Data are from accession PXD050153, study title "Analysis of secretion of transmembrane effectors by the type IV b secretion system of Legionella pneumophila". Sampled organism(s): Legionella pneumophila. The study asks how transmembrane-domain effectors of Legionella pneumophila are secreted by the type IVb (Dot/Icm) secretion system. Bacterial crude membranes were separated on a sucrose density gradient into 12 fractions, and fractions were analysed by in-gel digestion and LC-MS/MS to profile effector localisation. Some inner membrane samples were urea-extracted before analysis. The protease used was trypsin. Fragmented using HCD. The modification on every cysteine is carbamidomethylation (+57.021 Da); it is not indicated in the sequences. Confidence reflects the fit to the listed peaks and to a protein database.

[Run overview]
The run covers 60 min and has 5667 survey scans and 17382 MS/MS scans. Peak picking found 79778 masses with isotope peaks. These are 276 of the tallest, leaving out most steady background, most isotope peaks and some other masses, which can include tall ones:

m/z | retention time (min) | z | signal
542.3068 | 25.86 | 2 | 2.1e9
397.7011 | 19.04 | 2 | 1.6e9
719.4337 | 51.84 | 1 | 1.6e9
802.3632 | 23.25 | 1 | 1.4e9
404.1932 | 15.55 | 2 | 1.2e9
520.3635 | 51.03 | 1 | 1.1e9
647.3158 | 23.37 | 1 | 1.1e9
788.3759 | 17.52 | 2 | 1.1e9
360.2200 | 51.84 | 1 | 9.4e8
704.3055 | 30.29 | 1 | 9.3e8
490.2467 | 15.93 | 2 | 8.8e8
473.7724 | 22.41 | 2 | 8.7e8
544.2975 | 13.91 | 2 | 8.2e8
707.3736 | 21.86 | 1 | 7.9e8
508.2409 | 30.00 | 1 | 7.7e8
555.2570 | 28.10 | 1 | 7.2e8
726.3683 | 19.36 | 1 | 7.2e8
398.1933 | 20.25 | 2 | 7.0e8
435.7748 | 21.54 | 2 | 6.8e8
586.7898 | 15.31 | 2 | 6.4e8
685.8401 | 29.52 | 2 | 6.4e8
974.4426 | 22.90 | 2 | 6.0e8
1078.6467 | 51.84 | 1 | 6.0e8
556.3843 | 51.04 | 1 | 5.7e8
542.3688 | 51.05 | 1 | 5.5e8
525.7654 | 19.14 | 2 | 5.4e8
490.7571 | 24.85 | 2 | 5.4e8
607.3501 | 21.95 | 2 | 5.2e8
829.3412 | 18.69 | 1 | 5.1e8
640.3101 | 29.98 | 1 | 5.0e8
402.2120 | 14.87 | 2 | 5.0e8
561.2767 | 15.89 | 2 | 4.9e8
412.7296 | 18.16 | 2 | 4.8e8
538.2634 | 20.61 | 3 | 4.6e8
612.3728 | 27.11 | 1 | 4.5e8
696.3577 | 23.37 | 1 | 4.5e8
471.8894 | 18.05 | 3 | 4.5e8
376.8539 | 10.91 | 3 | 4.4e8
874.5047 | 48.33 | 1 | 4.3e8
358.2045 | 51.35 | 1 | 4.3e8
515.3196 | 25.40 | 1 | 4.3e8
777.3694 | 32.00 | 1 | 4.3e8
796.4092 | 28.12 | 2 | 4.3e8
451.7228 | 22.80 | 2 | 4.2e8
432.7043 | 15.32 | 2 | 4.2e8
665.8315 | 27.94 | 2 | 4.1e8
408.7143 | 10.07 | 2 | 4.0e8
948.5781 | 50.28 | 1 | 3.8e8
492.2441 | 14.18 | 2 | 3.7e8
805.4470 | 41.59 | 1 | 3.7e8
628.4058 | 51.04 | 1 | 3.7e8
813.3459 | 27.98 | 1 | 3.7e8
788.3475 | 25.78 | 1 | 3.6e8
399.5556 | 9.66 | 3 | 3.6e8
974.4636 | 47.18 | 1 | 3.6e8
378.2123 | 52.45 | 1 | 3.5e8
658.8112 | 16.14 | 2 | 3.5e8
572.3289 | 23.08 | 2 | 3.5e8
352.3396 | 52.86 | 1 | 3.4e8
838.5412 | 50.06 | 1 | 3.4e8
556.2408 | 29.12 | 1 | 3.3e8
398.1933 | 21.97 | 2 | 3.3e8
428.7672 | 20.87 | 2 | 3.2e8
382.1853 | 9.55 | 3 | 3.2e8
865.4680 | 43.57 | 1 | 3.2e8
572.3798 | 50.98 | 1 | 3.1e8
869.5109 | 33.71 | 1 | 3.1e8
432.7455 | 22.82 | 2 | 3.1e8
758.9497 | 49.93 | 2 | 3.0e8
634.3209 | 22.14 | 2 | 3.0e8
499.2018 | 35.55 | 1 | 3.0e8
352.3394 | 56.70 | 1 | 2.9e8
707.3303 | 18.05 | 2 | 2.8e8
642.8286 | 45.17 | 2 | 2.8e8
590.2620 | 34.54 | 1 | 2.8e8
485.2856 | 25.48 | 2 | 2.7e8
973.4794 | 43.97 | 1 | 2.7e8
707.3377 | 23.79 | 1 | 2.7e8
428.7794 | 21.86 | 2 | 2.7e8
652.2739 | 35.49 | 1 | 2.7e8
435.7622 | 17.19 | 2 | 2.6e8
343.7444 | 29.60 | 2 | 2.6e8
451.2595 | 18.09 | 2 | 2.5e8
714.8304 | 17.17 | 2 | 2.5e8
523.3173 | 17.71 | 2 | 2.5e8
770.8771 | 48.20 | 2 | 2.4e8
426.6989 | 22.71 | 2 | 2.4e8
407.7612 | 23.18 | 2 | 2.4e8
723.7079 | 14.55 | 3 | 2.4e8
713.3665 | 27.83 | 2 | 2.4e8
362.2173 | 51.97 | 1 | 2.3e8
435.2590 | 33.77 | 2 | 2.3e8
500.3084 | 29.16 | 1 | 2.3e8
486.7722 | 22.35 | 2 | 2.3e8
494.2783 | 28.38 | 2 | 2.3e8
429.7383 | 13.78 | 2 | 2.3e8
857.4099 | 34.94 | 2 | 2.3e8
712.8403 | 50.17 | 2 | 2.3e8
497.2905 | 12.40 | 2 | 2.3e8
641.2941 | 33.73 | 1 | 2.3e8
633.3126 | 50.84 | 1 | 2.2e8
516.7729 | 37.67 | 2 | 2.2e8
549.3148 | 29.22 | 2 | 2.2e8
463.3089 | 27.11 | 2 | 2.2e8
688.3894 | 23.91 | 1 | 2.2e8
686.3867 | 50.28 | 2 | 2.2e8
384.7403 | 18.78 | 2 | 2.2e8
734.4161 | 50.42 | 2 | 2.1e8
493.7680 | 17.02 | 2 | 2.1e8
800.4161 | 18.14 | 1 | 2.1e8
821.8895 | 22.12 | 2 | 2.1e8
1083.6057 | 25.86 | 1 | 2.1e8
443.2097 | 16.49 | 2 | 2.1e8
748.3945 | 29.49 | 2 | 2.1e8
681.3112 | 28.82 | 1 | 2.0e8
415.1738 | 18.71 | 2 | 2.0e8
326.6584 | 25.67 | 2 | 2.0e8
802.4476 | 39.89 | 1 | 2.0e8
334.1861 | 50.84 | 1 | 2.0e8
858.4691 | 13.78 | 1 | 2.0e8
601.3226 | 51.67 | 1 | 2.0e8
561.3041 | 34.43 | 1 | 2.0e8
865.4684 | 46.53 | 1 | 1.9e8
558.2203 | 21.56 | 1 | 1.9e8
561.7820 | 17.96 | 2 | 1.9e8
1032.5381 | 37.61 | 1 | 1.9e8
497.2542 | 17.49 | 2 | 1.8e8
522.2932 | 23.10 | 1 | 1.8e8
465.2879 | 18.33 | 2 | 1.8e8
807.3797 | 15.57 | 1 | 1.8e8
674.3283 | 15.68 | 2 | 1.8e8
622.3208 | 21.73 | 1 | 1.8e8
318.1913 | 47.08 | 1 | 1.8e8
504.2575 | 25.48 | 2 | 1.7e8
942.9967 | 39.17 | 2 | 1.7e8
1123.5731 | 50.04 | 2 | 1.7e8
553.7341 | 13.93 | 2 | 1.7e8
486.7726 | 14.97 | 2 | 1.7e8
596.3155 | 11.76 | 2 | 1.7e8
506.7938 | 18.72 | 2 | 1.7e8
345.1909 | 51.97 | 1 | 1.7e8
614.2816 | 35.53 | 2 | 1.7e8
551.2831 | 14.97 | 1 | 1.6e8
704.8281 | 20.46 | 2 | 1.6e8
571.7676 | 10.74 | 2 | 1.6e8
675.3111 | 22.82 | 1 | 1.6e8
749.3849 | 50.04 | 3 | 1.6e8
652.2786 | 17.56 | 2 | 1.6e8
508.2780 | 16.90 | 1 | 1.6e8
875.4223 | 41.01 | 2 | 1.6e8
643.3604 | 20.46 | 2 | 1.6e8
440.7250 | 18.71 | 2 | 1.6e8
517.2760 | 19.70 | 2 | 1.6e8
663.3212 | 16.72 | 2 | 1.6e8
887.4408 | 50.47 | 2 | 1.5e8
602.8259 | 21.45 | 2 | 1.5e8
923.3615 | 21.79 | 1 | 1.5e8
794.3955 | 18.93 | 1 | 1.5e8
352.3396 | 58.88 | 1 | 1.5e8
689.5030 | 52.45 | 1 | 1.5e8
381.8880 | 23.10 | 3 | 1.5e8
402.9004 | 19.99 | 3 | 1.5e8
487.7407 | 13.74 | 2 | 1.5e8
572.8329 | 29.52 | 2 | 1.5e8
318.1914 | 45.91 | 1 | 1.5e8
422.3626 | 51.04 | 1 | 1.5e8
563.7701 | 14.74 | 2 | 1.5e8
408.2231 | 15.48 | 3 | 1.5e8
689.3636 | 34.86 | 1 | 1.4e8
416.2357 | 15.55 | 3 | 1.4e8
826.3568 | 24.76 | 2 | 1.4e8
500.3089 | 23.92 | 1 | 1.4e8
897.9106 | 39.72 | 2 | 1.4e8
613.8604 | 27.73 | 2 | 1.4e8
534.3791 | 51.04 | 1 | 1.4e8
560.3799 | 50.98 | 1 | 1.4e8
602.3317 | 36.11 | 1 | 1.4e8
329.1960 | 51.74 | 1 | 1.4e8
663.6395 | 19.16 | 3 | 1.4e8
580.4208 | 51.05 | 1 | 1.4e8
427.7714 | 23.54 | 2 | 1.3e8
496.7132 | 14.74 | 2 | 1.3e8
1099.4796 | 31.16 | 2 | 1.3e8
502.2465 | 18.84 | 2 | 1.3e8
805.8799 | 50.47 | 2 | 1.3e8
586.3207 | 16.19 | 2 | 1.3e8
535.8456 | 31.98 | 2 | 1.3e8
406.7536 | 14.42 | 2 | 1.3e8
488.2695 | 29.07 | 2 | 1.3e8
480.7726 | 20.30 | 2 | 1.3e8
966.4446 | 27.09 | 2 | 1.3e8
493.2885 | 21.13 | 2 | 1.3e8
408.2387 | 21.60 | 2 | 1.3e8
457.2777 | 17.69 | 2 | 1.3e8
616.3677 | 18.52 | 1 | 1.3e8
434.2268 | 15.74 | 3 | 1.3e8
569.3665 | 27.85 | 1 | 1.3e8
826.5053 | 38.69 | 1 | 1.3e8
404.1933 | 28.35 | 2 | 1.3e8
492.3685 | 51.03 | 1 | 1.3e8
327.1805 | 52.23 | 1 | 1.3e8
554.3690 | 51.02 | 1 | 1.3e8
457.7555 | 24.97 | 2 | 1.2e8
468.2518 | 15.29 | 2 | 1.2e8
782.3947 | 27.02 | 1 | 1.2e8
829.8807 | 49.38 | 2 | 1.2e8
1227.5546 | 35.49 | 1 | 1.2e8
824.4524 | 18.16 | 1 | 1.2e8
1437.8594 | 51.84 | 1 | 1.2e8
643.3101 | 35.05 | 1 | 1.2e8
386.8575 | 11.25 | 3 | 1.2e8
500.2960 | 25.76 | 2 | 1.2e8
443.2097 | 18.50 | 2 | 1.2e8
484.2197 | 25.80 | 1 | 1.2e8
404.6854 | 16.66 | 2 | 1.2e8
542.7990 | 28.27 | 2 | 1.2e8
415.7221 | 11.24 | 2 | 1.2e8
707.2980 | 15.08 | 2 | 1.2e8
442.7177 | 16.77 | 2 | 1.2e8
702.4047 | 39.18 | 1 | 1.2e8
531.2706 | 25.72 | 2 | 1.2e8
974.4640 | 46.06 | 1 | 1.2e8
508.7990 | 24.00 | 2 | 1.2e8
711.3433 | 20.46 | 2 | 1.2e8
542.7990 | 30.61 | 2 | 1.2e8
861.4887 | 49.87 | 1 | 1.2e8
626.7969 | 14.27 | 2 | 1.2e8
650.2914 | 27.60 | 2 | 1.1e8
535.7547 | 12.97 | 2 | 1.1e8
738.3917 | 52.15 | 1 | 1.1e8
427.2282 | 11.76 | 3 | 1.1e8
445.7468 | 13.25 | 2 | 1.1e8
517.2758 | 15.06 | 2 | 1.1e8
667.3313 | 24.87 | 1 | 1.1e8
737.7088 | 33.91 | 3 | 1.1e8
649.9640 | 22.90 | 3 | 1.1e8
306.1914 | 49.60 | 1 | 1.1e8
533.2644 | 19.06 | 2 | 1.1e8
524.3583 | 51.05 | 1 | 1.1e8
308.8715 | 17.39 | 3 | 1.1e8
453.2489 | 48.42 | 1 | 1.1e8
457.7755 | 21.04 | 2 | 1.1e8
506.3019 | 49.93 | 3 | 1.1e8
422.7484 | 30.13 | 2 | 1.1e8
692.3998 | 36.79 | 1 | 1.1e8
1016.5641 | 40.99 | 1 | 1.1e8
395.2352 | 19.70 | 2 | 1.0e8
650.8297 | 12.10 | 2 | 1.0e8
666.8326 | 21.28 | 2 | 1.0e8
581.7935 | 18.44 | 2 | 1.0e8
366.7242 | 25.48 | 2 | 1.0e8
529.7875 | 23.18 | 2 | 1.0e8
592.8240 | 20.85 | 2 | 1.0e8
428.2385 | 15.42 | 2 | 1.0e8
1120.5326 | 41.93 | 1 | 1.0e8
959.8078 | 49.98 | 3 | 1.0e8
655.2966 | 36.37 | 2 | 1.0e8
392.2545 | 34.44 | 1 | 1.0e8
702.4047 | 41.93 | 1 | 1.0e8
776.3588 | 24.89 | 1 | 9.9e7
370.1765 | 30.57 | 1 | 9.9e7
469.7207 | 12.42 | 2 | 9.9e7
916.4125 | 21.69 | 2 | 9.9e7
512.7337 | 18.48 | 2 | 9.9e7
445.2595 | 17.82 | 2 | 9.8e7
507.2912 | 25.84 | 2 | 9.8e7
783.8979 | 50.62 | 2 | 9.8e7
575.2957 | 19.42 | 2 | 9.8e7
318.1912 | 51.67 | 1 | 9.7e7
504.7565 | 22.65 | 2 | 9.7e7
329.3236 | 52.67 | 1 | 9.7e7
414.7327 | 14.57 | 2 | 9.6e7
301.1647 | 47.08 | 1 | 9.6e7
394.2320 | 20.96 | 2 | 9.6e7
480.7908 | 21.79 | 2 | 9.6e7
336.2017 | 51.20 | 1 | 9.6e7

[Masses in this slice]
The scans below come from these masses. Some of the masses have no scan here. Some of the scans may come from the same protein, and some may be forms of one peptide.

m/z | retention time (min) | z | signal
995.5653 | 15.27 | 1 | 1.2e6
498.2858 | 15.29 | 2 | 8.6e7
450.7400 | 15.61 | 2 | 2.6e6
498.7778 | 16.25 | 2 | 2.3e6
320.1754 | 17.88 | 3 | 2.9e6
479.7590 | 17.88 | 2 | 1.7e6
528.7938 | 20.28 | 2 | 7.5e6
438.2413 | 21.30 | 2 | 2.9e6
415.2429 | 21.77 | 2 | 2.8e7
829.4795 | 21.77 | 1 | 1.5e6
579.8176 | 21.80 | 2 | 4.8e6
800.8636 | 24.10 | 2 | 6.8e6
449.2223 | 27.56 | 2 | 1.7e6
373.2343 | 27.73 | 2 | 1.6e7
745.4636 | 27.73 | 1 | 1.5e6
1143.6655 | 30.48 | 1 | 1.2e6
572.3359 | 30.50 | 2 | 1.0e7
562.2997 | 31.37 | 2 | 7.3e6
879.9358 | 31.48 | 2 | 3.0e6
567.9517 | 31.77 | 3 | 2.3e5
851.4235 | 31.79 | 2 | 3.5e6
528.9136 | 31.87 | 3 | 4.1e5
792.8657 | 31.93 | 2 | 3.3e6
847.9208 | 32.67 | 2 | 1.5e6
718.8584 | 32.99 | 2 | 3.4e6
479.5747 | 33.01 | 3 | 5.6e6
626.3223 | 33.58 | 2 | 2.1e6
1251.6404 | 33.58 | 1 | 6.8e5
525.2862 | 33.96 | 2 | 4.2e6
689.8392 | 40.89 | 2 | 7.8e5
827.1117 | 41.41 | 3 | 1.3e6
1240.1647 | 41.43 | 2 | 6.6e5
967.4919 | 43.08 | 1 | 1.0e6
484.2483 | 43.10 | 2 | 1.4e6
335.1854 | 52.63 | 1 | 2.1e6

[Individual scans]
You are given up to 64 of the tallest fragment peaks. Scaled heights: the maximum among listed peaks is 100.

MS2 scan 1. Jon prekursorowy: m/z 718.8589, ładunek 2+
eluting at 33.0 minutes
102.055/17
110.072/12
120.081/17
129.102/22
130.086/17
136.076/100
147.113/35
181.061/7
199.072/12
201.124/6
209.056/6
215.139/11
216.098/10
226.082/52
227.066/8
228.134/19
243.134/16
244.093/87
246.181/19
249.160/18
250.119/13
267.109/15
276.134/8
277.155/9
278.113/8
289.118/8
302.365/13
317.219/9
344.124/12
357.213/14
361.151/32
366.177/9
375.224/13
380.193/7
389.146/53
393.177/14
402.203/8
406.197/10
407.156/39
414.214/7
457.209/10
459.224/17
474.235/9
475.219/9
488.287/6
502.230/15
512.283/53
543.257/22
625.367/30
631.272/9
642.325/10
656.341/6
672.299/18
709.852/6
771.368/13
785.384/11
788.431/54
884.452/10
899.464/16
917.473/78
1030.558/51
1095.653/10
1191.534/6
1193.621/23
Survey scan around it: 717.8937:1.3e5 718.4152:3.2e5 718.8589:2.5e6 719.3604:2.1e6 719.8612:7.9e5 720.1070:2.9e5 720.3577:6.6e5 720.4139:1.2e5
What it could be: {"ENYLEYLHEVK": "confident"}
Protein: Acyltransferase (JBK99_02175, A0A128GNA1)
Annotated peaks: {"102.055": "a1", "110.072": "immonium H", "129.102": "y1-H2O", "130.086": "y1-NH3", "136.076": "immonium Y", "147.113": "y1", "215.139": "int. LE-CO", "216.098": "a2", "226.082": "b2-H2O", "227.066": "b2-NH3", "243.134": "int. LE", "244.093": "b2", "246.181": "y2", "249.160": "int. YL-CO", "250.119": "int. NY-CO", "267.109": "int. HE", "277.155": "int. YL", "278.113": "int. NY", "357.213": "y3-H2O", "366.177": "int. HEV", "375.224": "y3", "380.193": "int. LHE", "389.146": "b3-H2O", "406.197": "int. YLE", "407.156": "b3", "414.214": "int. YLH", "502.230": "b4-H2O", "512.283": "y4", "543.257": "int. EYLH", "625.367": "y5", "631.272": "b5-H2O", "709.852": "precursor-H2O^2+", "788.431": "y6", "899.464": "y7-H2O", "917.473": "y7", "1030.558": "y8", "1191.534": "b9", "1193.621": "y9"}

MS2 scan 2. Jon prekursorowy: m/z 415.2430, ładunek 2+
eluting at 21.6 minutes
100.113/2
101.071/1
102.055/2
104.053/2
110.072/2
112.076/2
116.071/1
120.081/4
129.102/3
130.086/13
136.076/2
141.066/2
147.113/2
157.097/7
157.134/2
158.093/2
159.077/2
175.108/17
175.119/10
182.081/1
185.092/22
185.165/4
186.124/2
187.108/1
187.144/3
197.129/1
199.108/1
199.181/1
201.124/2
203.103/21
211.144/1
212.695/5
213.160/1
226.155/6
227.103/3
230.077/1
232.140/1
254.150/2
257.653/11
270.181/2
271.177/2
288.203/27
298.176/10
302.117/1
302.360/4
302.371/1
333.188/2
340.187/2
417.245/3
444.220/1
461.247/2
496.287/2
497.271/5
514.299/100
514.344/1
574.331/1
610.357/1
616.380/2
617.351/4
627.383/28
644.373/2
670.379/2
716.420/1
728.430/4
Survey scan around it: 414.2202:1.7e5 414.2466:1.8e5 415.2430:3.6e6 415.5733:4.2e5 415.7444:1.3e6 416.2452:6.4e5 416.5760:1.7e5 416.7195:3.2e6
What it could be: {"TTIPELR": "confident"}
Protein: Protein BatD (JBJ86_04035, A0AAN5PF87)
Annotated peaks: {"102.055": "immonium E", "158.093": "y1-NH3", "175.108": "a2", "175.119": "y1", "185.092": "b2-H2O", "199.108": "int. PE-CO", "203.103": "b2", "211.144": "int. IP", "227.103": "int. PE", "257.653": "y4^2+", "271.177": "y2-NH3", "288.203": "y2", "298.176": "b3-H2O", "340.187": "int. IPE", "417.245": "y3", "496.287": "y4-H2O", "497.271": "y4-NH3", "514.299": "y4", "610.357": "y5-NH3", "627.383": "y5", "728.430": "y6"}

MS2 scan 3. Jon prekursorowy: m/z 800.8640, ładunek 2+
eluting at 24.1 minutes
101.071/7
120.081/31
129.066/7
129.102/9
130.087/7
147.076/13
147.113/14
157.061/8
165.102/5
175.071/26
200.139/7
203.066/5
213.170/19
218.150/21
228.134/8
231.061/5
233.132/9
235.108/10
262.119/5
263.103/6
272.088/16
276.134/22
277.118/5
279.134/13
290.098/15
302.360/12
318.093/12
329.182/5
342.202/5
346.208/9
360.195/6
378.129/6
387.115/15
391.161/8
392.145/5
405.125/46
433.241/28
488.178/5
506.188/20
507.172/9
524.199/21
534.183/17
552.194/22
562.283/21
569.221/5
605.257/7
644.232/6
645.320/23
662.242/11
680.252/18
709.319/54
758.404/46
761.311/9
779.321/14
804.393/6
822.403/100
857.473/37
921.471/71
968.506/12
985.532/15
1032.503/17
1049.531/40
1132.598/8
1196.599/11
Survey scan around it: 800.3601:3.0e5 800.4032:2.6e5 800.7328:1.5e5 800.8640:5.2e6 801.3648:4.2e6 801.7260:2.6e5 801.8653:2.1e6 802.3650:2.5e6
What it could be: {"SSDDFQVIM(+15.99)ESQAK": "confident"}
Protein: Small ribosomal subunit protein uS14 (rpsN, Q5ZYN0)
Annotated peaks: {"101.071": "immonium Q", "120.081": "immonium F", "129.102": "y1-H2O", "130.087": "y1-NH3", "147.076": "a2", "147.113": "y1", "157.061": "b2-H2O", "175.071": "b2", "200.139": "y2-H2O", "203.066": "int. SD", "218.150": "y2", "228.134": "int. QV", "231.061": "int. DD", "235.108": "int. DF-CO", "263.103": "int. DF", "272.088": "b3-H2O", "276.134": "int. FQ", "290.098": "b3", "318.093": "int. SDD", "329.182": "y3-NH3", "346.208": "y3", "360.195": "int. VIM(+15.99)", "378.129": "int. DDF", "387.115": "b4-H2O", "391.161": "int. DFQ", "405.125": "b4", "433.241": "y4", "506.188": "int. DDFQ", "524.199": "a5", "534.183": "b5-H2O", "552.194": "b5", "562.283": "y5", "645.320": "y6-CH4SO", "662.242": "b6-H2O", "680.252": "b6", "709.319": "y6", "758.404": "y7-CH4SO", "761.311": "b7-H2O", "779.321": "b7", "804.393": "y7-H2O", "822.403": "y7", "857.473": "y8-CH4SO", "921.471": "y8", "985.532": "y9-CH4SO", "1032.503": "y9-NH3", "1049.531": "y9", "1132.598": "y10-CH4SO", "1196.599": "y10"}

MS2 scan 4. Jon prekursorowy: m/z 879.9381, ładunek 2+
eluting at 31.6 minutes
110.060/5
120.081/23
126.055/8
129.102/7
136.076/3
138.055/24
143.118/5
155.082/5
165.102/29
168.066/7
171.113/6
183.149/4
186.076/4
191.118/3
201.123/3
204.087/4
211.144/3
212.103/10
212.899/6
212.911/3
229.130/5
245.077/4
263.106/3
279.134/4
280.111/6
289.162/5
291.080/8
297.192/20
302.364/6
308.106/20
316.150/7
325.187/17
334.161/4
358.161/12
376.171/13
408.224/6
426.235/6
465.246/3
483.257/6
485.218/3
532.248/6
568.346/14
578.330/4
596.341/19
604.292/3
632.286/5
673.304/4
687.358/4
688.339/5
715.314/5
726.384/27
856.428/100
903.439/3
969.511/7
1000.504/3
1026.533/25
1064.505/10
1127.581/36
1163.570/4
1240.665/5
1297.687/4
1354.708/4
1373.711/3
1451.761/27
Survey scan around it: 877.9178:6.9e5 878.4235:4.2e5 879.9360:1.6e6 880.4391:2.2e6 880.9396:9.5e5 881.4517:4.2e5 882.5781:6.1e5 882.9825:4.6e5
What it could be: {"FCPGGITGLPAGVNEGRG": "confident"}
Protein: Dot/Icm T4SS effector LegT (legT, A0AAN5PHD3)
Annotated peaks: {"120.081": "immonium F", "143.118": "int. GI-CO", "155.082": "int. PG", "171.113": "int. GI", "183.149": "int. LP-CO", "211.144": "int. LP", "212.103": "int. PGG", "280.111": "a2", "289.162": "y3", "308.106": "b2", "325.187": "int. PGGI", "426.235": "int. PGGIT", "483.257": "int. PGGITG", "532.248": "y5", "604.292": "a6", "632.286": "b6", "688.339": "y7", "726.384": "y16^2+", "856.428": "y9", "903.439": "b9", "969.511": "y10", "1026.533": "y11", "1127.581": "y12", "1240.665": "y13", "1297.687": "y14", "1354.708": "y15", "1451.761": "y16"}

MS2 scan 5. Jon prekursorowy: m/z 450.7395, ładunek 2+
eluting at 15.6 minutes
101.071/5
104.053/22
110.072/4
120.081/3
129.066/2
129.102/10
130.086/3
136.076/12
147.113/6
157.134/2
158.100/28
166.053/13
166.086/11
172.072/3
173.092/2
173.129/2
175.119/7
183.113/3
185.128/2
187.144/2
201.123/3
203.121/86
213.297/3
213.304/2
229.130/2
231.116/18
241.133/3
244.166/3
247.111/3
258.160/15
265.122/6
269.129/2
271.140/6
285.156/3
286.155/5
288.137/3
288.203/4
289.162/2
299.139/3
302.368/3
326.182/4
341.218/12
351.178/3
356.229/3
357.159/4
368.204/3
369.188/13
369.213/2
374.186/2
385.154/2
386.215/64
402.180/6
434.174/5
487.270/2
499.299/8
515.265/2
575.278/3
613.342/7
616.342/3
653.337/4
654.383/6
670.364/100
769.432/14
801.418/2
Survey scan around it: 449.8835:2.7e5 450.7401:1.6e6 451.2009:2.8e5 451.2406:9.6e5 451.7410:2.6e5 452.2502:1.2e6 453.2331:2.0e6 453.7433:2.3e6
What it could be: {"MVGNIPGGR": "confident"}
Protein: Small ribosomal subunit protein uS14 (rpsN, Q5ZYN0)
Annotated peaks: {"104.053": "immonium M", "172.072": "int. GN", "175.119": "y1", "203.121": "a2", "231.116": "b2", "271.140": "int. VGN", "285.156": "int. GNI", "288.137": "b3", "289.162": "y3", "368.204": "y4-H2O", "369.188": "y4-NH3", "374.186": "a4", "385.154": "b4-NH3", "386.215": "y4", "402.180": "b4", "487.270": "a5", "499.299": "y5", "515.265": "b5", "613.342": "y6", "653.337": "y7-NH3", "670.364": "y7", "769.432": "y8"}

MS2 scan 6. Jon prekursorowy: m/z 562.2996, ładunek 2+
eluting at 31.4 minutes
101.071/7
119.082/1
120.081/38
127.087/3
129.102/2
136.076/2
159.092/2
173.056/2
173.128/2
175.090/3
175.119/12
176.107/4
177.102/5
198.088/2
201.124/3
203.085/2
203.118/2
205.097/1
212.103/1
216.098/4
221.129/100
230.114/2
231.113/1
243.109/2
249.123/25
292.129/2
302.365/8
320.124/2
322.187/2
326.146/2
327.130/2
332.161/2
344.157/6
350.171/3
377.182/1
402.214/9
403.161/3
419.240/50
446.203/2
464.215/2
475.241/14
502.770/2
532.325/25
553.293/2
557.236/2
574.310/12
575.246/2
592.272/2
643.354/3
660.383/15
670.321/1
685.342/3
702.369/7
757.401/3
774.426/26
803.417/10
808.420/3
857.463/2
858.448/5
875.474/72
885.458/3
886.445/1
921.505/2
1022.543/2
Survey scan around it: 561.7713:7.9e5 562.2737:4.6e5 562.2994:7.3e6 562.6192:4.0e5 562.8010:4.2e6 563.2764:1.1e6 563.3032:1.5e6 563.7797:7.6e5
What it could be: {"TFTNQLPFR": "confident"}
Protein: Dot/Icm T4SS effector LegT (legT, A0AAN5PHD3)
Annotated peaks: {"101.071": "immonium Q", "120.081": "immonium F", "175.119": "y1", "198.088": "int. TN-H2O", "216.098": "int. TN", "221.129": "a2", "231.113": "b2-H2O", "243.109": "int. NQ", "249.123": "b2", "322.187": "y2", "326.146": "int. TNQ-H2O", "332.161": "b3-H2O", "344.157": "int. TNQ", "350.171": "b3", "402.214": "y3-NH3", "419.240": "y3", "446.203": "b4-H2O", "464.215": "b4", "502.770": "y8-H2O^2+", "532.325": "y4", "553.293": "precursor-H2O^2+", "575.246": "b5-NH3", "592.272": "b5", "643.354": "y5-NH3", "660.383": "y5", "757.401": "y6-NH3", "774.426": "y6", "857.463": "y7-H2O", "858.448": "y7-NH3", "875.474": "y7", "1022.543": "y8"}

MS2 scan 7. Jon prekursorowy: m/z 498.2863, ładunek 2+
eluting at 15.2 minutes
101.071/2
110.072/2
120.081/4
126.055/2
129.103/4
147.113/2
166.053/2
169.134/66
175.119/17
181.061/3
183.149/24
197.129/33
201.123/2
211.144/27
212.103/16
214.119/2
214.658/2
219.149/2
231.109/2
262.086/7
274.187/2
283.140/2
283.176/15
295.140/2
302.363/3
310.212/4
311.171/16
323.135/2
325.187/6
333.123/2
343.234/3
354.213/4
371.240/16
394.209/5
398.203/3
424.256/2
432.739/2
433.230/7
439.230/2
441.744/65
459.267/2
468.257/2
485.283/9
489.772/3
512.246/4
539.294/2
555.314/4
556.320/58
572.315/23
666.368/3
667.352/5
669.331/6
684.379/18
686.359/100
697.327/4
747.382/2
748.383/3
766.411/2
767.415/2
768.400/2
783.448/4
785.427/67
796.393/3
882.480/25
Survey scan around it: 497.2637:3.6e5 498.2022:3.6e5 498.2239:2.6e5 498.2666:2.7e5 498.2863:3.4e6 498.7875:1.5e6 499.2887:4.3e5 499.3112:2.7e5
What it could be: {"LPVNSNPVR": "confident"}
Protein: Small ribosomal subunit protein uS14 (rpsN, Q5ZYN0)
Annotated peaks: {"169.134": "int. PV-CO", "175.119": "y1", "183.149": "a2", "197.129": "int. PV", "211.144": "b2", "212.103": "int. NP", "214.119": "int. VN", "274.187": "y2", "310.212": "b3", "311.171": "int. PVN", "354.213": "y3-NH3", "371.240": "y3", "398.203": "int. PVNS", "424.256": "b4", "432.739": "y8-H2O^2+", "433.230": "y8-NH3^2+", "441.744": "y8^2+", "468.257": "y4-NH3", "485.283": "y4", "489.772": "precursor-NH3^2+", "512.246": "int. PVNSN", "572.315": "y5", "669.331": "y6-NH3", "686.359": "y6", "767.415": "y7-H2O", "768.400": "y7-NH3", "785.427": "y7", "882.480": "y8"}

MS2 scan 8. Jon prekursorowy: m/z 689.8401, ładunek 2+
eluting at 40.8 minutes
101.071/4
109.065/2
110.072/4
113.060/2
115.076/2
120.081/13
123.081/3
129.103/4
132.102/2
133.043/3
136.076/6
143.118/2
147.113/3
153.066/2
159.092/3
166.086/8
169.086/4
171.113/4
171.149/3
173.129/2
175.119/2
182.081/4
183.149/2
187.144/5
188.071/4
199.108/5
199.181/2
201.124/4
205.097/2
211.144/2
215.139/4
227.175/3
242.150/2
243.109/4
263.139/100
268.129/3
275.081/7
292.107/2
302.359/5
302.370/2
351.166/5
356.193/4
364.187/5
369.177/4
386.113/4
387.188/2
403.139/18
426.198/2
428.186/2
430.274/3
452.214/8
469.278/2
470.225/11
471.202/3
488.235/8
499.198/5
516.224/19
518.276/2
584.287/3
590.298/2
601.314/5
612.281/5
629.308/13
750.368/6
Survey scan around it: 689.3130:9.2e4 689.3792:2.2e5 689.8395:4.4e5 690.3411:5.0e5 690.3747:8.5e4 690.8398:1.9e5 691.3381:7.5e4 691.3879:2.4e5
What it could be: {"CNQLLPTSTTPF": "confident"}
Protein: Dot/Icm T4SS effector LegT (legT, A0AAN5PHD3)
Annotated peaks: {"101.071": "immonium Q", "120.081": "immonium F", "133.043": "a1", "166.086": "y1", "171.113": "int. PT-CO", "183.149": "int. LP-CO", "199.108": "int. PT", "199.181": "int. LL-CO", "211.144": "int. LP", "227.175": "int. LL", "242.150": "int. QL", "243.109": "int. NQ", "263.139": "y2", "275.081": "b2", "356.193": "int. NQL", "364.187": "y3", "386.113": "b3-NH3", "387.188": "int. PTST", "403.139": "b3", "469.278": "int. NQLL", "488.235": "int. PTSTT", "499.198": "b4-NH3", "516.224": "b4", "601.314": "a5", "612.281": "b5-NH3", "629.308": "b5", "750.368": "y7"}

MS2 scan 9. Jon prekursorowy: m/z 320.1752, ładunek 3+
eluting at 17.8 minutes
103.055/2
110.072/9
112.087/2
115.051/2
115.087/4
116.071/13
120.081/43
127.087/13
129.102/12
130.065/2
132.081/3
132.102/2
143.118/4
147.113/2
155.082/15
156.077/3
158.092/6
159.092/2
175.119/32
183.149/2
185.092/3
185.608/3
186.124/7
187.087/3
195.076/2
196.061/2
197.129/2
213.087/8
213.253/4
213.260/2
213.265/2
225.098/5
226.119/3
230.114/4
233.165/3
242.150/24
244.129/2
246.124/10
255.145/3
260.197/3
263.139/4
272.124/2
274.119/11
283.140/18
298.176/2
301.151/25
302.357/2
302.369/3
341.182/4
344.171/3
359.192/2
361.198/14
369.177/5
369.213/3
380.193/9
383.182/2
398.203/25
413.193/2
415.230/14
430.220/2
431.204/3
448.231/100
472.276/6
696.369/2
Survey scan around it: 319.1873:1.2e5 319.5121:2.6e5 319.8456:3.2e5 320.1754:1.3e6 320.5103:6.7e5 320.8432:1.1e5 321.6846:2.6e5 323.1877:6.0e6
What it could be: {"GKDPISWR": "confident"}
Protein: Dot/Icm T4SS effector LegT (legT, A0AAN5PHD3)
Annotated peaks: {"112.087": "immonium R-NH3", "158.092": "y1-NH3", "159.092": "immonium W", "175.119": "y1", "185.092": "int. DP-CO", "186.124": "b2", "213.087": "int. DP", "244.129": "int. KD", "246.124": "int. SW-CO", "274.119": "int. SW", "283.140": "b3-H2O", "298.176": "int. PIS", "301.151": "b3", "341.182": "int. KDP", "344.171": "y2-NH3", "361.198": "y2", "380.193": "b4-H2O", "398.203": "b4", "430.220": "y3-H2O", "431.204": "y3-NH3", "448.231": "y3"}

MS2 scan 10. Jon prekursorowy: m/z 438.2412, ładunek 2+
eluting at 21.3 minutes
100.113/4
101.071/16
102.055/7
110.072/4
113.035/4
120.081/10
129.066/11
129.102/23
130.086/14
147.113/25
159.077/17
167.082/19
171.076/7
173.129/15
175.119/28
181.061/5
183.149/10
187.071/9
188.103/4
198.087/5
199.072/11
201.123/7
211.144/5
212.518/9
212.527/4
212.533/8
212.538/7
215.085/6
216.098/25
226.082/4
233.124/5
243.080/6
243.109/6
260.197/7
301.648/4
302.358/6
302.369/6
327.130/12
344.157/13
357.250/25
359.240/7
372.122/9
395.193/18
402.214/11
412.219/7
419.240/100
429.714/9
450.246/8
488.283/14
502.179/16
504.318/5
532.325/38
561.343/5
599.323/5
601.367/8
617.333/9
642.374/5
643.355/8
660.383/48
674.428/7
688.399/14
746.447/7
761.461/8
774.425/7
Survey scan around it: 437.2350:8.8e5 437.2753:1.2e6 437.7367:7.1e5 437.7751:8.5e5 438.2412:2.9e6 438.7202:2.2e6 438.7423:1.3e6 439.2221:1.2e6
Against scan 6, the neutral mass is about 248.12 Da lighter. Recurring here: scan 6's y1, y3, y4, y5 and y6. Moved by the same mass: scan 6's b4 to 216.098 (b2 here), b5 to 344.157 (b3 here).
What it could be: {"TNQLPFR": "confident"}
Protein: Dot/Icm T4SS effector LegT (legT, A0AAN5PHD3)
Annotated peaks: {"101.071": "immonium Q", "120.081": "immonium F", "175.119": "y1", "183.149": "int. LP-CO", "188.103": "a2", "198.087": "b2-H2O", "199.072": "b2-NH3", "211.144": "int. LP", "216.098": "b2", "243.109": "int. NQ", "327.130": "b3-NH3", "344.157": "b3", "402.214": "y3-NH3", "419.240": "y3", "532.325": "y4", "643.355": "y5-NH3", "660.383": "y5", "774.425": "y6"}

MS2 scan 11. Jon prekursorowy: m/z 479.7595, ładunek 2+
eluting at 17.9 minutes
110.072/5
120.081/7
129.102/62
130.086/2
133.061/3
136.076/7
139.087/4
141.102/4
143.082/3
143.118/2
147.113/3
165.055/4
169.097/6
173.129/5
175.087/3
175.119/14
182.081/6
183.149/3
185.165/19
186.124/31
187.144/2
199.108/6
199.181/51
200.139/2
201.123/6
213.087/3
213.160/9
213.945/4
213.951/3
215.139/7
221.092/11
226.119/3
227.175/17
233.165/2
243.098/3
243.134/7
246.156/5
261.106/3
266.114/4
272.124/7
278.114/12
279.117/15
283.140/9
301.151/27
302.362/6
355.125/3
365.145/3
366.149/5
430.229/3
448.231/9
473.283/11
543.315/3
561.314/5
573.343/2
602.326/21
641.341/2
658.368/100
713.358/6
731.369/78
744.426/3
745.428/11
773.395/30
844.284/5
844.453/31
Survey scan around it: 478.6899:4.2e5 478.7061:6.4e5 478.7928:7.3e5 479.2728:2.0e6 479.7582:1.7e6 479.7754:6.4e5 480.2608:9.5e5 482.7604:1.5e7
Same neutral mass as scan 9, at another charge and at about the same time. The peaks in common include scan 9's b2, b3, y1 and y3.
What it could be: {"GKDPISWR": "confident"}
Protein: Dot/Icm T4SS effector LegT (legT, A0AAN5PHD3)
Annotated peaks: {"169.097": "b2-NH3", "175.119": "y1", "186.124": "b2", "283.140": "b3-H2O", "301.151": "b3", "448.231": "y3", "561.314": "y4", "641.341": "y5-NH3", "658.368": "y5", "773.395": "y6"}

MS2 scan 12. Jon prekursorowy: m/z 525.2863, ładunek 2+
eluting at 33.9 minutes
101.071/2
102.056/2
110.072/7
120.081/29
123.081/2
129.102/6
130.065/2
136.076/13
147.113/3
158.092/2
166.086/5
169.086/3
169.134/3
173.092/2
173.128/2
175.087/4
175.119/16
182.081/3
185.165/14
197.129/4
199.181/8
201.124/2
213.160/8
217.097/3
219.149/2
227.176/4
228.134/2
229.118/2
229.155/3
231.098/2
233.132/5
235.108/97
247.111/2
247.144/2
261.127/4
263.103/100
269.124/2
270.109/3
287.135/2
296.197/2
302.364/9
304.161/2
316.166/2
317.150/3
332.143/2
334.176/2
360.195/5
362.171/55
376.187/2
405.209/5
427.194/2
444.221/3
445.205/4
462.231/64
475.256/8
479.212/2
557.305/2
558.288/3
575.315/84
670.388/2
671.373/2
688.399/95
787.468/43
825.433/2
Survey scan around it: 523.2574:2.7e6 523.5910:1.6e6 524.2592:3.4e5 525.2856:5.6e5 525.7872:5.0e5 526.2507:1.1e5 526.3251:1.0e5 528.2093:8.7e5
What it could be: {"DFVILGTER": "confident"}
Protein: Protein BatD (JBJ86_04035, A0AAN5PF87)
Annotated peaks: {"102.056": "immonium E", "120.081": "immonium F", "158.092": "y1-NH3", "175.119": "y1", "185.165": "int. VI-CO", "199.181": "int. IL-CO", "213.160": "int. VI", "219.149": "int. FV-CO", "227.176": "int. IL", "231.098": "int. TE", "235.108": "a2", "247.144": "int. FV", "263.103": "b2", "287.135": "y2-NH3", "304.161": "y2", "334.176": "a3", "362.171": "b3", "405.209": "y3", "444.221": "y4-H2O", "445.205": "y4-NH3", "462.231": "y4", "475.256": "b4", "557.305": "y5-H2O", "558.288": "y5-NH3", "575.315": "y5", "670.388": "y6-H2O", "671.373": "y6-NH3", "688.399": "y6", "787.468": "y7"}

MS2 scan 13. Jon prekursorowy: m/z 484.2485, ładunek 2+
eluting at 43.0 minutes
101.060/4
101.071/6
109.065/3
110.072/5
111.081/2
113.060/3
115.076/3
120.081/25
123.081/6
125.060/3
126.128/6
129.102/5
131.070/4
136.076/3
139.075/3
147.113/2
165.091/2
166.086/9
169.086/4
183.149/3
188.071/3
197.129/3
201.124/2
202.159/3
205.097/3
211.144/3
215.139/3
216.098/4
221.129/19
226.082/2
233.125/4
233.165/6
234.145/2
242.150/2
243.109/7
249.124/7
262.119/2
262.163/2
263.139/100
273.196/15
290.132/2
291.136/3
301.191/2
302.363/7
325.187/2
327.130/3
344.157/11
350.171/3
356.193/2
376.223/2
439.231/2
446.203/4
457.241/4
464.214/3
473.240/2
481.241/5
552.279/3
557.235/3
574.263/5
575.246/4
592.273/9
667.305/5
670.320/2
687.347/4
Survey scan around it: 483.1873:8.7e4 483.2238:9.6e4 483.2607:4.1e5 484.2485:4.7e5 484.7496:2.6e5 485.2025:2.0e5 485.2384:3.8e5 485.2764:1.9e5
Relative to scan 6, this peptide measures about 156.10 Da lighter. Shared peaks include scan 6's b2, b3, b4 and b5. Shifted by that mass: scan 6's y2 to 166.086 (y1 here), y3 to 263.139 (y2 here), y4 to 376.223 (y3 here).
What it could be: {"TFTNQLPF": "confident"}
Protein: Dot/Icm T4SS effector LegT (legT, A0AAN5PHD3)
Annotated peaks: {"101.071": "immonium Q", "120.081": "immonium F", "166.086": "y1", "183.149": "int. LP-CO", "211.144": "int. LP", "216.098": "int. TN", "221.129": "a2", "242.150": "int. QL", "243.109": "int. NQ", "249.124": "b2", "263.139": "y2", "344.157": "int. TNQ", "350.171": "b3", "356.193": "int. NQL", "376.223": "y3", "446.203": "b4-H2O", "457.241": "int. TNQL", "464.214": "b4", "574.263": "b5-H2O", "575.246": "b5-NH3", "592.273": "b5", "687.347": "b6-H2O"}

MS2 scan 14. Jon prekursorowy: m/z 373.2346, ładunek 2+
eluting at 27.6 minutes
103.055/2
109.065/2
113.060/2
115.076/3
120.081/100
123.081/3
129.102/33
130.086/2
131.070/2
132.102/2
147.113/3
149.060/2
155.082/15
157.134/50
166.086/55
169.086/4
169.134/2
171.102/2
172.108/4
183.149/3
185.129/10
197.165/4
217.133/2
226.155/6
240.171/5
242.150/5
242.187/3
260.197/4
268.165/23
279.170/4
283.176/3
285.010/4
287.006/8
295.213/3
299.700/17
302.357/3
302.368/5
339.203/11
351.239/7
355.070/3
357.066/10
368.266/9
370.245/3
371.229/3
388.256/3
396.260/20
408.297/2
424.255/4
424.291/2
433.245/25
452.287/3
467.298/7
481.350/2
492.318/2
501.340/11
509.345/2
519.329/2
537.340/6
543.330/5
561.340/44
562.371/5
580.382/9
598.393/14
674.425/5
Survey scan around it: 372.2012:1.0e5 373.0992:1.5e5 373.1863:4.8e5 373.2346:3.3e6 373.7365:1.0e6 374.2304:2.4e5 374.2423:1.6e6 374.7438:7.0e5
What it could be: {"ALKPGIF": "probable"}
Protein: Protein BatD (JBJ86_04035, A0AAN5PF87)
Annotated peaks: {"120.081": "immonium F", "155.082": "int. PG", "157.134": "a2", "166.086": "y1", "185.129": "b2", "226.155": "int. KP", "242.187": "int. LK", "268.165": "int. PGI", "279.170": "y2", "283.176": "int. KPG", "295.213": "b3-H2O", "396.260": "int. LKPG", "433.245": "y4", "467.298": "b5", "561.340": "y5", "562.371": "b6-H2O", "580.382": "b6", "674.425": "y6"}

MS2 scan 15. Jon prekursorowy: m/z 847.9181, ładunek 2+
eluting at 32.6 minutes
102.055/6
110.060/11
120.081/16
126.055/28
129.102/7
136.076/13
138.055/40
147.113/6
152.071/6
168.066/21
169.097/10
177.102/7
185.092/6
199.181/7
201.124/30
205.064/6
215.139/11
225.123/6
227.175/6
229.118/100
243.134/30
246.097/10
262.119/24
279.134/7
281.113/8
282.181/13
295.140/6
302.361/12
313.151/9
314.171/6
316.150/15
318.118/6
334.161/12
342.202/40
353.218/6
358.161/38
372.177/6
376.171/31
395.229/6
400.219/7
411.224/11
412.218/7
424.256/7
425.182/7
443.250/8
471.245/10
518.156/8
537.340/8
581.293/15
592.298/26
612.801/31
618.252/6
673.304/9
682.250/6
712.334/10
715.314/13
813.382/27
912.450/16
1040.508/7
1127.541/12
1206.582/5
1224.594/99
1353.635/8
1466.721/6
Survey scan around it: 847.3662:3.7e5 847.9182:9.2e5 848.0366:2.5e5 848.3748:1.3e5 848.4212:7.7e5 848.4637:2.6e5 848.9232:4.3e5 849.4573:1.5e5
What it could be: {"VELEPSQVTMGETFK": "confident"}
Protein: Protein BatD (JBJ86_04035, A0AAN5PF87)
Annotated peaks: {"102.055": "immonium E", "120.081": "immonium F", "129.102": "y1-H2O", "147.113": "y1", "185.092": "int. PS", "201.124": "a2", "215.139": "int. EL-CO", "225.123": "int. EL-H2O", "229.118": "b2", "243.134": "int. EL", "295.140": "int. PSQ-H2O", "313.151": "int. PSQ", "342.202": "b3", "372.177": "int. ELE", "395.229": "y3", "412.218": "int. PSQV", "443.250": "a4", "471.245": "b4", "581.293": "y5", "612.801": "y11^2+", "712.334": "y6", "813.382": "y7", "912.450": "y8", "1040.508": "y9", "1127.541": "y10", "1206.582": "y11-H2O", "1224.594": "y11", "1353.635": "y12", "1466.721": "y13"}

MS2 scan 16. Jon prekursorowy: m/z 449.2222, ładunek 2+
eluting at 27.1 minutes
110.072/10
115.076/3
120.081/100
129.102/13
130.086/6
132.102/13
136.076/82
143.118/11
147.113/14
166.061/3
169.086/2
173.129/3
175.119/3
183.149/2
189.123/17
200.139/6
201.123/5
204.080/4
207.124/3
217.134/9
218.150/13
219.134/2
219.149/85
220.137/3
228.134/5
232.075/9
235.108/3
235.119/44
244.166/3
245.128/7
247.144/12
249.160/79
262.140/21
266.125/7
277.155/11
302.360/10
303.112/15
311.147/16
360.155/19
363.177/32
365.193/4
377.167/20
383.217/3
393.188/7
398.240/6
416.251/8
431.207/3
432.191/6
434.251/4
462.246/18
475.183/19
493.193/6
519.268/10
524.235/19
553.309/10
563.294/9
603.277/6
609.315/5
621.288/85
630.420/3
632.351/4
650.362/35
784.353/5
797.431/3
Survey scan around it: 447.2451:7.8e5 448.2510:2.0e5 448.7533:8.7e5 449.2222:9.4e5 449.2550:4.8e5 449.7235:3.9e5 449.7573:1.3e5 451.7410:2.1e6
What it could be: {"IYPFDDK": "confident"}
Protein: Dot/Icm T4SS effector LegT (legT, A0AAN5PHD3)
Annotated peaks: {"120.081": "immonium F", "129.102": "y1-H2O", "130.086": "y1-NH3", "136.076": "immonium Y", "147.113": "y1", "217.134": "int. PF-CO", "245.128": "int. PF", "249.160": "a2", "262.140": "y2", "277.155": "b2", "311.147": "y5^2+", "360.155": "int. PFD", "377.167": "y3", "475.183": "int. PFDD", "524.235": "y4", "603.277": "y5-H2O", "621.288": "y5", "784.353": "y6"}

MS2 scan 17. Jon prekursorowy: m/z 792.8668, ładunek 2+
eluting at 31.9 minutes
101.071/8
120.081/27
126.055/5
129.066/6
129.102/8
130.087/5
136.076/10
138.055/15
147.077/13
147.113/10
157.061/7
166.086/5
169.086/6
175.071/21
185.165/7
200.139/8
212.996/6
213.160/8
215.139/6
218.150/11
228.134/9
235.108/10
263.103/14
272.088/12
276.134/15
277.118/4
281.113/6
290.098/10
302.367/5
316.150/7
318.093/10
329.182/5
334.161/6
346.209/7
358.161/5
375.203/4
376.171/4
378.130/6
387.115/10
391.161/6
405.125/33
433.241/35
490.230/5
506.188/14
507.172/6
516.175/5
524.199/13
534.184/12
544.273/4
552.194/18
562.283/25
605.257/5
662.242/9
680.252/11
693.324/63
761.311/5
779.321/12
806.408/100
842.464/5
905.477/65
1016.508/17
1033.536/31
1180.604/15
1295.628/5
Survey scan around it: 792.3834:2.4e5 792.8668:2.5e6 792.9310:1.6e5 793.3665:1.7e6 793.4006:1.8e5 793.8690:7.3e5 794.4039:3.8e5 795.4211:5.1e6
Compared with scan 3, this peptide measures about 15.99 Da lighter. The peaks in common include scan 3's b5, b6, b7, y1, y2, y3, y4 and y5. Moved by the same mass: that scan's y6 to 693.324, y7 to 806.408, y8 to 905.477, y9 to 1033.536, y10 to 1180.604.
What it could be: {"SSDDFQVIMESQAK": "confident"}
Protein: Small ribosomal subunit protein uS14 (rpsN, Q5ZYN0)
Annotated peaks: {"101.071": "immonium Q", "120.081": "immonium F", "129.102": "y1-H2O", "130.087": "y1-NH3", "147.077": "a2", "147.113": "y1", "157.061": "b2-H2O", "175.071": "b2", "185.165": "int. VI-CO", "200.139": "y2-H2O", "213.160": "int. VI", "218.150": "y2", "228.134": "int. QV", "235.108": "int. DF-CO", "263.103": "int. DF", "272.088": "b3-H2O", "276.134": "int. FQ", "290.098": "b3", "318.093": "int. SDD", "329.182": "y3-NH3", "346.209": "y3", "375.203": "int. FQV", "378.130": "int. DDF", "387.115": "b4-H2O", "391.161": "int. DFQ", "405.125": "b4", "433.241": "y4", "490.230": "int. DFQV", "506.188": "int. DDFQ", "524.199": "a5", "534.184": "b5-H2O", "544.273": "y5-H2O", "552.194": "b5", "562.283": "y5", "662.242": "b6-H2O", "680.252": "b6", "693.324": "y6", "761.311": "b7-H2O", "779.321": "b7", "806.408": "y7", "905.477": "y8", "1016.508": "y9-NH3", "1033.536": "y9", "1180.604": "y10", "1295.628": "y11"}

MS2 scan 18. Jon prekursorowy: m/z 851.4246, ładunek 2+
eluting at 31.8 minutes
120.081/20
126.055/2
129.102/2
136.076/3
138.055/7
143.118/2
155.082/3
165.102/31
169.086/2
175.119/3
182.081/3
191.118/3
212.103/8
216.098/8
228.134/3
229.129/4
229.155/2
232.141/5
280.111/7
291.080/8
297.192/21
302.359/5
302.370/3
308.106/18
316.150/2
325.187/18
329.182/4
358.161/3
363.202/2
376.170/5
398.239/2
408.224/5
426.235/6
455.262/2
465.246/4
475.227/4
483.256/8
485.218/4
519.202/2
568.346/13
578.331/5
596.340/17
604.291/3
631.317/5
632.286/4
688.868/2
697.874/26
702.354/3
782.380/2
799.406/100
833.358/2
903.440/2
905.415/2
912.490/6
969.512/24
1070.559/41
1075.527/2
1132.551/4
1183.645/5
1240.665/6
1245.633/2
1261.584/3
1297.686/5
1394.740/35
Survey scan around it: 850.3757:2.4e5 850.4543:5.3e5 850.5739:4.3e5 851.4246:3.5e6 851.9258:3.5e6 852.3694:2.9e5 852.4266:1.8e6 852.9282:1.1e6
Against scan 4, the neutral mass is about 57.03 Da lighter. Shared peaks include that scan's b2, b6 and b9. Shifted by that mass: scan 4's y3 to 232.141 (y2 here), y5 to 475.227 (y4 here), y7 to 631.317 (y6 here), y9 to 799.406 (y8 here), y10 to 912.490 (y9 here).
What it could be: {"FCPGGITGLPAGVNEGR": "confident"}
Protein: Dot/Icm T4SS effector LegT (legT, A0AAN5PHD3)
Annotated peaks: {"120.081": "immonium F", "155.082": "int. PG", "175.119": "y1", "212.103": "int. PGG", "228.134": "int. GGI", "232.141": "y2", "280.111": "a2", "308.106": "b2", "325.187": "int. PGGI", "329.182": "int. GGIT", "426.235": "int. PGGIT", "475.227": "y4", "483.256": "int. PGGITG", "519.202": "b5", "604.291": "a6", "631.317": "y6", "632.286": "b6", "688.868": "y15-H2O^2+", "697.874": "y15^2+", "702.354": "y7", "782.380": "y8-NH3", "799.406": "y8", "903.440": "b9", "912.490": "y9", "969.512": "y10", "1070.559": "y11", "1183.645": "y12", "1240.665": "y13", "1297.686": "y14", "1394.740": "y15"}

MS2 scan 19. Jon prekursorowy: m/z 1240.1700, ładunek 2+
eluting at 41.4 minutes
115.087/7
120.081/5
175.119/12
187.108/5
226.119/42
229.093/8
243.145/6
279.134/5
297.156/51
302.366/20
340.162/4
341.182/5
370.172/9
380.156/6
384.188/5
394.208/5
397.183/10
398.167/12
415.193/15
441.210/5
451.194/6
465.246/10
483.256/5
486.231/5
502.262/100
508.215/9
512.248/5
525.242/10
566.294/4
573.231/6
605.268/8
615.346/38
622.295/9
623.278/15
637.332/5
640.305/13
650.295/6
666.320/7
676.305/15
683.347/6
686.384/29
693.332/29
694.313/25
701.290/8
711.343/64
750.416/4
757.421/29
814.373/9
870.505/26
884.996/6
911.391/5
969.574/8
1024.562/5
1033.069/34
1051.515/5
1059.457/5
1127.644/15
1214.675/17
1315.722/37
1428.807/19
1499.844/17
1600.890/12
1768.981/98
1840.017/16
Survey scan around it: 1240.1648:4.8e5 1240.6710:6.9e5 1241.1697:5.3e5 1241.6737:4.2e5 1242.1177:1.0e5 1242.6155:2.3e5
What it could be: {"SVGGNPQAPATAITSGTVLAALPTER": "probable"}
Protein: Dot/Icm T4SS effector LegT (legT, A0AAN5PHD3)
Annotated peaks: {"175.119": "y1", "187.108": "b2", "226.119": "b3-H2O", "229.093": "int. GGN", "297.156": "int. PQA", "340.162": "int. NPQ", "341.182": "int. APAT", "394.208": "int. PQAP", "397.183": "b5-H2O", "398.167": "b5-NH3", "415.193": "b5", "465.246": "int. PQAPA", "502.262": "y4", "512.248": "b6", "566.294": "int. PQAPAT", "615.346": "y5", "622.295": "b7-H2O", "623.278": "b7-NH3", "640.305": "b7", "683.347": "a8", "686.384": "y6", "693.332": "b8-H2O", "694.313": "b8-NH3", "711.343": "b8", "757.421": "y7", "870.505": "y8", "884.996": "y18^2+", "969.574": "y9", "1024.562": "y21-NH3^2+", "1033.069": "y21^2+", "1051.515": "b12", "1127.644": "y11", "1214.675": "y12", "1315.722": "y13", "1428.807": "y14", "1499.844": "y15", "1600.890": "y16", "1768.981": "y18", "1840.017": "y19"}

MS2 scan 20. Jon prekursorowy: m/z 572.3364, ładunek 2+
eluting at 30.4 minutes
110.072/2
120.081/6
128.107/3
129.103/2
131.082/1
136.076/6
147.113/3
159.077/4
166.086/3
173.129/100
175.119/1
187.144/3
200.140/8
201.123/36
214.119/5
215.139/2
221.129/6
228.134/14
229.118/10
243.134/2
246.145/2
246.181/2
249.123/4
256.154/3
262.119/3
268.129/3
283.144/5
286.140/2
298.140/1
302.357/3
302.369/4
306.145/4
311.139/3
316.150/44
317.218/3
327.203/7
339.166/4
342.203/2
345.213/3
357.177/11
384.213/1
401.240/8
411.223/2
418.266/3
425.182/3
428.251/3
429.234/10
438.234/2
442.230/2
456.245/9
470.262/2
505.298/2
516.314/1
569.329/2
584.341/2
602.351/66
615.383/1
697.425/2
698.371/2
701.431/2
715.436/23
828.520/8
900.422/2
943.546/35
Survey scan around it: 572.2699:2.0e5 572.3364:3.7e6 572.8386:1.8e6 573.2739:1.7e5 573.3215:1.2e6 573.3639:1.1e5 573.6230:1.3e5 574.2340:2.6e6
What it could be: {"SIDIIPSTAVK": "confident"}
Protein: Protein BatD (JBJ86_04035, A0AAN5PF87)
Annotated peaks: {"129.103": "y1-H2O", "147.113": "y1", "173.129": "a2", "201.123": "b2", "229.118": "int. ID", "246.181": "y2", "268.129": "int. PST-H2O", "286.140": "int. PST", "298.140": "b3-H2O", "316.150": "b3", "317.218": "y3", "342.203": "int. IDI", "357.177": "int. PSTA", "401.240": "y4-NH3", "411.223": "b4-H2O", "418.266": "y4", "429.234": "b4", "456.245": "int. PSTAV", "505.298": "y5", "584.341": "y6-H2O", "602.351": "y6", "697.425": "y7-H2O", "715.436": "y7", "828.520": "y8", "943.546": "y9"}

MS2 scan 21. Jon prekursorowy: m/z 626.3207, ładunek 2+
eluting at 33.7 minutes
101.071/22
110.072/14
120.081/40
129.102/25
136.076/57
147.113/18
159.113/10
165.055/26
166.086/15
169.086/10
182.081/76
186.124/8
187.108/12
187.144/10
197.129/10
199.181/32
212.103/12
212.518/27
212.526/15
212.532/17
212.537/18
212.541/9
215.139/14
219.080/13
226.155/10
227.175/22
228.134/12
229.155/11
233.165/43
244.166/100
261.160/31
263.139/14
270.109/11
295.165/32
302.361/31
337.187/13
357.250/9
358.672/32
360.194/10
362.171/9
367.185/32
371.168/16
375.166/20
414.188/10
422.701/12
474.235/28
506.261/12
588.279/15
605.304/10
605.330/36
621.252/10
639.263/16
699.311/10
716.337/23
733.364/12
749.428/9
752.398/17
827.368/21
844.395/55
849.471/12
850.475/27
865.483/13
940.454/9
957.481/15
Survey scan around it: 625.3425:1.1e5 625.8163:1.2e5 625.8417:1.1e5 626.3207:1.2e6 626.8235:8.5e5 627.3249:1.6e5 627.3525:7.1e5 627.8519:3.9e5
What it could be: {"NPYVNQQIIY": "confident"}
Protein: Protein BatD (JBJ86_04035, A0AAN5PF87)
Annotated peaks: {"101.071": "immonium Q", "136.076": "immonium Y", "182.081": "y1", "212.103": "b2", "295.165": "y2", "360.194": "int. PYV", "371.168": "int. NQQ", "375.166": "b3", "474.235": "b4", "588.279": "b5", "699.311": "b6-NH3", "716.337": "b6", "827.368": "b7-NH3", "844.395": "b7", "940.454": "b8-NH3", "957.481": "b8"}

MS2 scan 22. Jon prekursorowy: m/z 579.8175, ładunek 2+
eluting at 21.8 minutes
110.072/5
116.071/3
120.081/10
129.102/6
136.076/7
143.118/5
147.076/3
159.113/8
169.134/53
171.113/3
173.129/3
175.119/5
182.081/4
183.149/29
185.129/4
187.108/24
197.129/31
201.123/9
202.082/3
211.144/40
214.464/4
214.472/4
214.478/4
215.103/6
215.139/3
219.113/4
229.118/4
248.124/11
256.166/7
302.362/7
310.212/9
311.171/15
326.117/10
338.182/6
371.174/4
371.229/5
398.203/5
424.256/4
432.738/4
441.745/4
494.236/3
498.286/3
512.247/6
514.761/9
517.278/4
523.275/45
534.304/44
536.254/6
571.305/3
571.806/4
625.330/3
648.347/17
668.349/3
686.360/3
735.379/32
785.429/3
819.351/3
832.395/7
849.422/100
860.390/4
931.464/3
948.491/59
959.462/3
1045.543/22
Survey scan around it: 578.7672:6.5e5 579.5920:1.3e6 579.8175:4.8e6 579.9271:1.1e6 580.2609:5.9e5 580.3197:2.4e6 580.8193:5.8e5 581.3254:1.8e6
Relative to scan 7, this peptide measures about 163.06 Da heavier. Recurring here: scan 7's b2, b3 and b4. Shifted by that mass: scan 7's y1 to 338.182 (y2 here), y3 to 534.304 (y4 here), y4 to 648.347 (y5 here), y5 to 735.379 (y6 here), y6 to 849.422 (y7 here).
What it could be: {"LPVNSNPVRY": "confident"}
Protein: Small ribosomal subunit protein uS14 (rpsN, Q5ZYN0)
Annotated peaks: {"136.076": "immonium Y", "169.134": "int. PV-CO", "182.081": "y1", "183.149": "a2", "197.129": "int. PV", "202.082": "int. NS", "211.144": "b2", "310.212": "b3", "311.171": "int. PVN", "338.182": "y2", "398.203": "int. PVNS", "424.256": "b4", "512.247": "int. PVNSN", "514.761": "y9-NH3^2+", "517.278": "y4-NH3", "523.275": "y9^2+", "534.304": "y4", "571.305": "precursor-NH3^2+", "571.806": "precursor-NH3^2+ isotope", "625.330": "b6", "648.347": "y5", "735.379": "y6", "832.395": "y7-NH3", "849.422": "y7", "931.464": "y8-NH3", "948.491": "y8", "1045.543": "y9"}

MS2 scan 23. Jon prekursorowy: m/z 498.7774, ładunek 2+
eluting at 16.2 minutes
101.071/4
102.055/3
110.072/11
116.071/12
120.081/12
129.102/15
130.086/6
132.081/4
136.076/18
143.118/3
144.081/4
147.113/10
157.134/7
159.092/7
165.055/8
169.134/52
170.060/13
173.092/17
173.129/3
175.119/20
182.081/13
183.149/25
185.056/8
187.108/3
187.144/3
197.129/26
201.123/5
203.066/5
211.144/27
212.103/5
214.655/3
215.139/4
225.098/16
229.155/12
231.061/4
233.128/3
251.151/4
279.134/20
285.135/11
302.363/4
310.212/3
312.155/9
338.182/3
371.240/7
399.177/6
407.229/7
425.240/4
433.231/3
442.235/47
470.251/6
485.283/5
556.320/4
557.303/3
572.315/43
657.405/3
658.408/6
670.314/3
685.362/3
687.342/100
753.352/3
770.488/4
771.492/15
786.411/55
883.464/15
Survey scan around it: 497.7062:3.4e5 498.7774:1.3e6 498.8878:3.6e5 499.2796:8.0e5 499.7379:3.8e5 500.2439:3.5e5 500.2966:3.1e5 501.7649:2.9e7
Relative to scan 7, the neutral mass is about 0.98 Da heavier. Recurring here: scan 7's b2, b3, y1, y3, y4 and y5. Moved by the same mass, divided by the ion's charge: that scan's b4 to 425.240, y6 to 687.342, y7 to 786.411, y8 to 883.464, y8^2+ to 442.235.
What it could be: {"LPVN(+0.98)SNPVR": "confident"}
Protein: Small ribosomal subunit protein uS14 (rpsN, Q5ZYN0)
Annotated peaks: {"169.134": "int. PV-CO", "175.119": "y1", "183.149": "a2", "185.056": "int. N(+0.98)S-H2O", "197.129": "int. PV", "203.066": "int. N(+0.98)S", "211.144": "b2", "212.103": "int. NP", "310.212": "b3", "312.155": "int. PVN(+0.98)", "371.240": "y3", "407.229": "b4-H2O", "425.240": "b4", "433.231": "y8-H2O^2+", "442.235": "y8^2+", "485.283": "y4", "572.315": "y5", "670.314": "y6-NH3", "687.342": "y6", "786.411": "y7", "883.464": "y8"}

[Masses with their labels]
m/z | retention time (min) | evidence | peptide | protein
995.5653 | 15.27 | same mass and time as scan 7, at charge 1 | LPVNSNPVR | rpsN
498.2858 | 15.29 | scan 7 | LPVNSNPVR | rpsN
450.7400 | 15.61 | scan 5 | MVGNIPGGR | rpsN
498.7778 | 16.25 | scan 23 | LPVN(+0.98)SNPVR | rpsN
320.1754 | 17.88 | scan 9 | GKDPISWR | legT
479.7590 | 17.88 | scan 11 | GKDPISWR | legT
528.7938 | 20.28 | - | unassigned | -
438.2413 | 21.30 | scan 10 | TNQLPFR | legT
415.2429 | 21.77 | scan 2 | TTIPELR | Protein BatD (A0AAN5PF87)
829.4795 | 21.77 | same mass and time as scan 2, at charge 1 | TTIPELR | Protein BatD (A0AAN5PF87)
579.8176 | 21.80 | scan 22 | LPVNSNPVRY | rpsN
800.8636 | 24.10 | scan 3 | SSDDFQVIM(+15.99)ESQAK | rpsN
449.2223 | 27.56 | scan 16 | IYPFDDK | legT
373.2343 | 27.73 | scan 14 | ALKPGIF | Protein BatD (A0AAN5PF87)
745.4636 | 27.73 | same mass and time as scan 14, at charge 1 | ALKPGIF | Protein BatD (A0AAN5PF87)
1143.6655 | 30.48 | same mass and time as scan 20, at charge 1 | SIDIIPSTAVK | Protein BatD (A0AAN5PF87)
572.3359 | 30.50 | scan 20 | SIDIIPSTAVK | Protein BatD (A0AAN5PF87)
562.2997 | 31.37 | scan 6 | TFTNQLPFR | legT
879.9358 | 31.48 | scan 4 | FCPGGITGLPAGVNEGRG | legT
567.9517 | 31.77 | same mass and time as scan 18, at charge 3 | FCPGGITGLPAGVNEGR | legT
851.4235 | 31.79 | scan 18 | FCPGGITGLPAGVNEGR | legT
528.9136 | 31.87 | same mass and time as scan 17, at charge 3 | SSDDFQVIMESQAK | rpsN
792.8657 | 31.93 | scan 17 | SSDDFQVIMESQAK | rpsN
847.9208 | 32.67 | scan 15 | VELEPSQVTMGETFK | Protein BatD (A0AAN5PF87)
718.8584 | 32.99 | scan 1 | ENYLEYLHEVK | Acyltransferase (A0A128GNA1)
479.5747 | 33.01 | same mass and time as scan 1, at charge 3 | ENYLEYLHEVK | Acyltransferase (A0A128GNA1)
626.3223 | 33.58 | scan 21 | NPYVNQQIIY | Protein BatD (A0AAN5PF87)
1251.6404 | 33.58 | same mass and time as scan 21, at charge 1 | NPYVNQQIIY | Protein BatD (A0AAN5PF87)
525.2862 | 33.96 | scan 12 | DFVILGTER | Protein BatD (A0AAN5PF87)
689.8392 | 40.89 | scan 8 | CNQLLPTSTTPF | legT
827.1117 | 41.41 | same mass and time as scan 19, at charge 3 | SVGGNPQAPATAITSGTVLAALPTER | legT
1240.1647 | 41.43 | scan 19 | SVGGNPQAPATAITSGTVLAALPTER | legT
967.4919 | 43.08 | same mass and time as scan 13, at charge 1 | TFTNQLPF | legT
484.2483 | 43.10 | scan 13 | TFTNQLPF | legT
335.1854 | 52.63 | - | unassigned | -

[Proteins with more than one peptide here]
- Scans 2, 12, 14, 15, 20 and 21: 6 peptides of Protein BatD (JBJ86_04035, A0AAN5PF87). These scans cover residues 26-40, 62-70, 93-99, 147-156, 346-352 and 372-382 of its 552 residues.
- Scans 3, 5, 7, 17, 22 and 23: 4 peptides of Small ribosomal subunit protein uS14 (rpsN, Q5ZYN0). These scans cover residues 33-46, 50-59 and 88-96 of its 100 residues.
- Scans 4, 6, 8, 9, 10, 11, 13, 16, 18 and 19: 9 peptides of Dot/Icm T4SS effector LegT (legT, A0AAN5PHD3). These scans cover residues 48-55, 75-83, 369-394, 662-673, 775-781 and 804-821 of its 821 residues.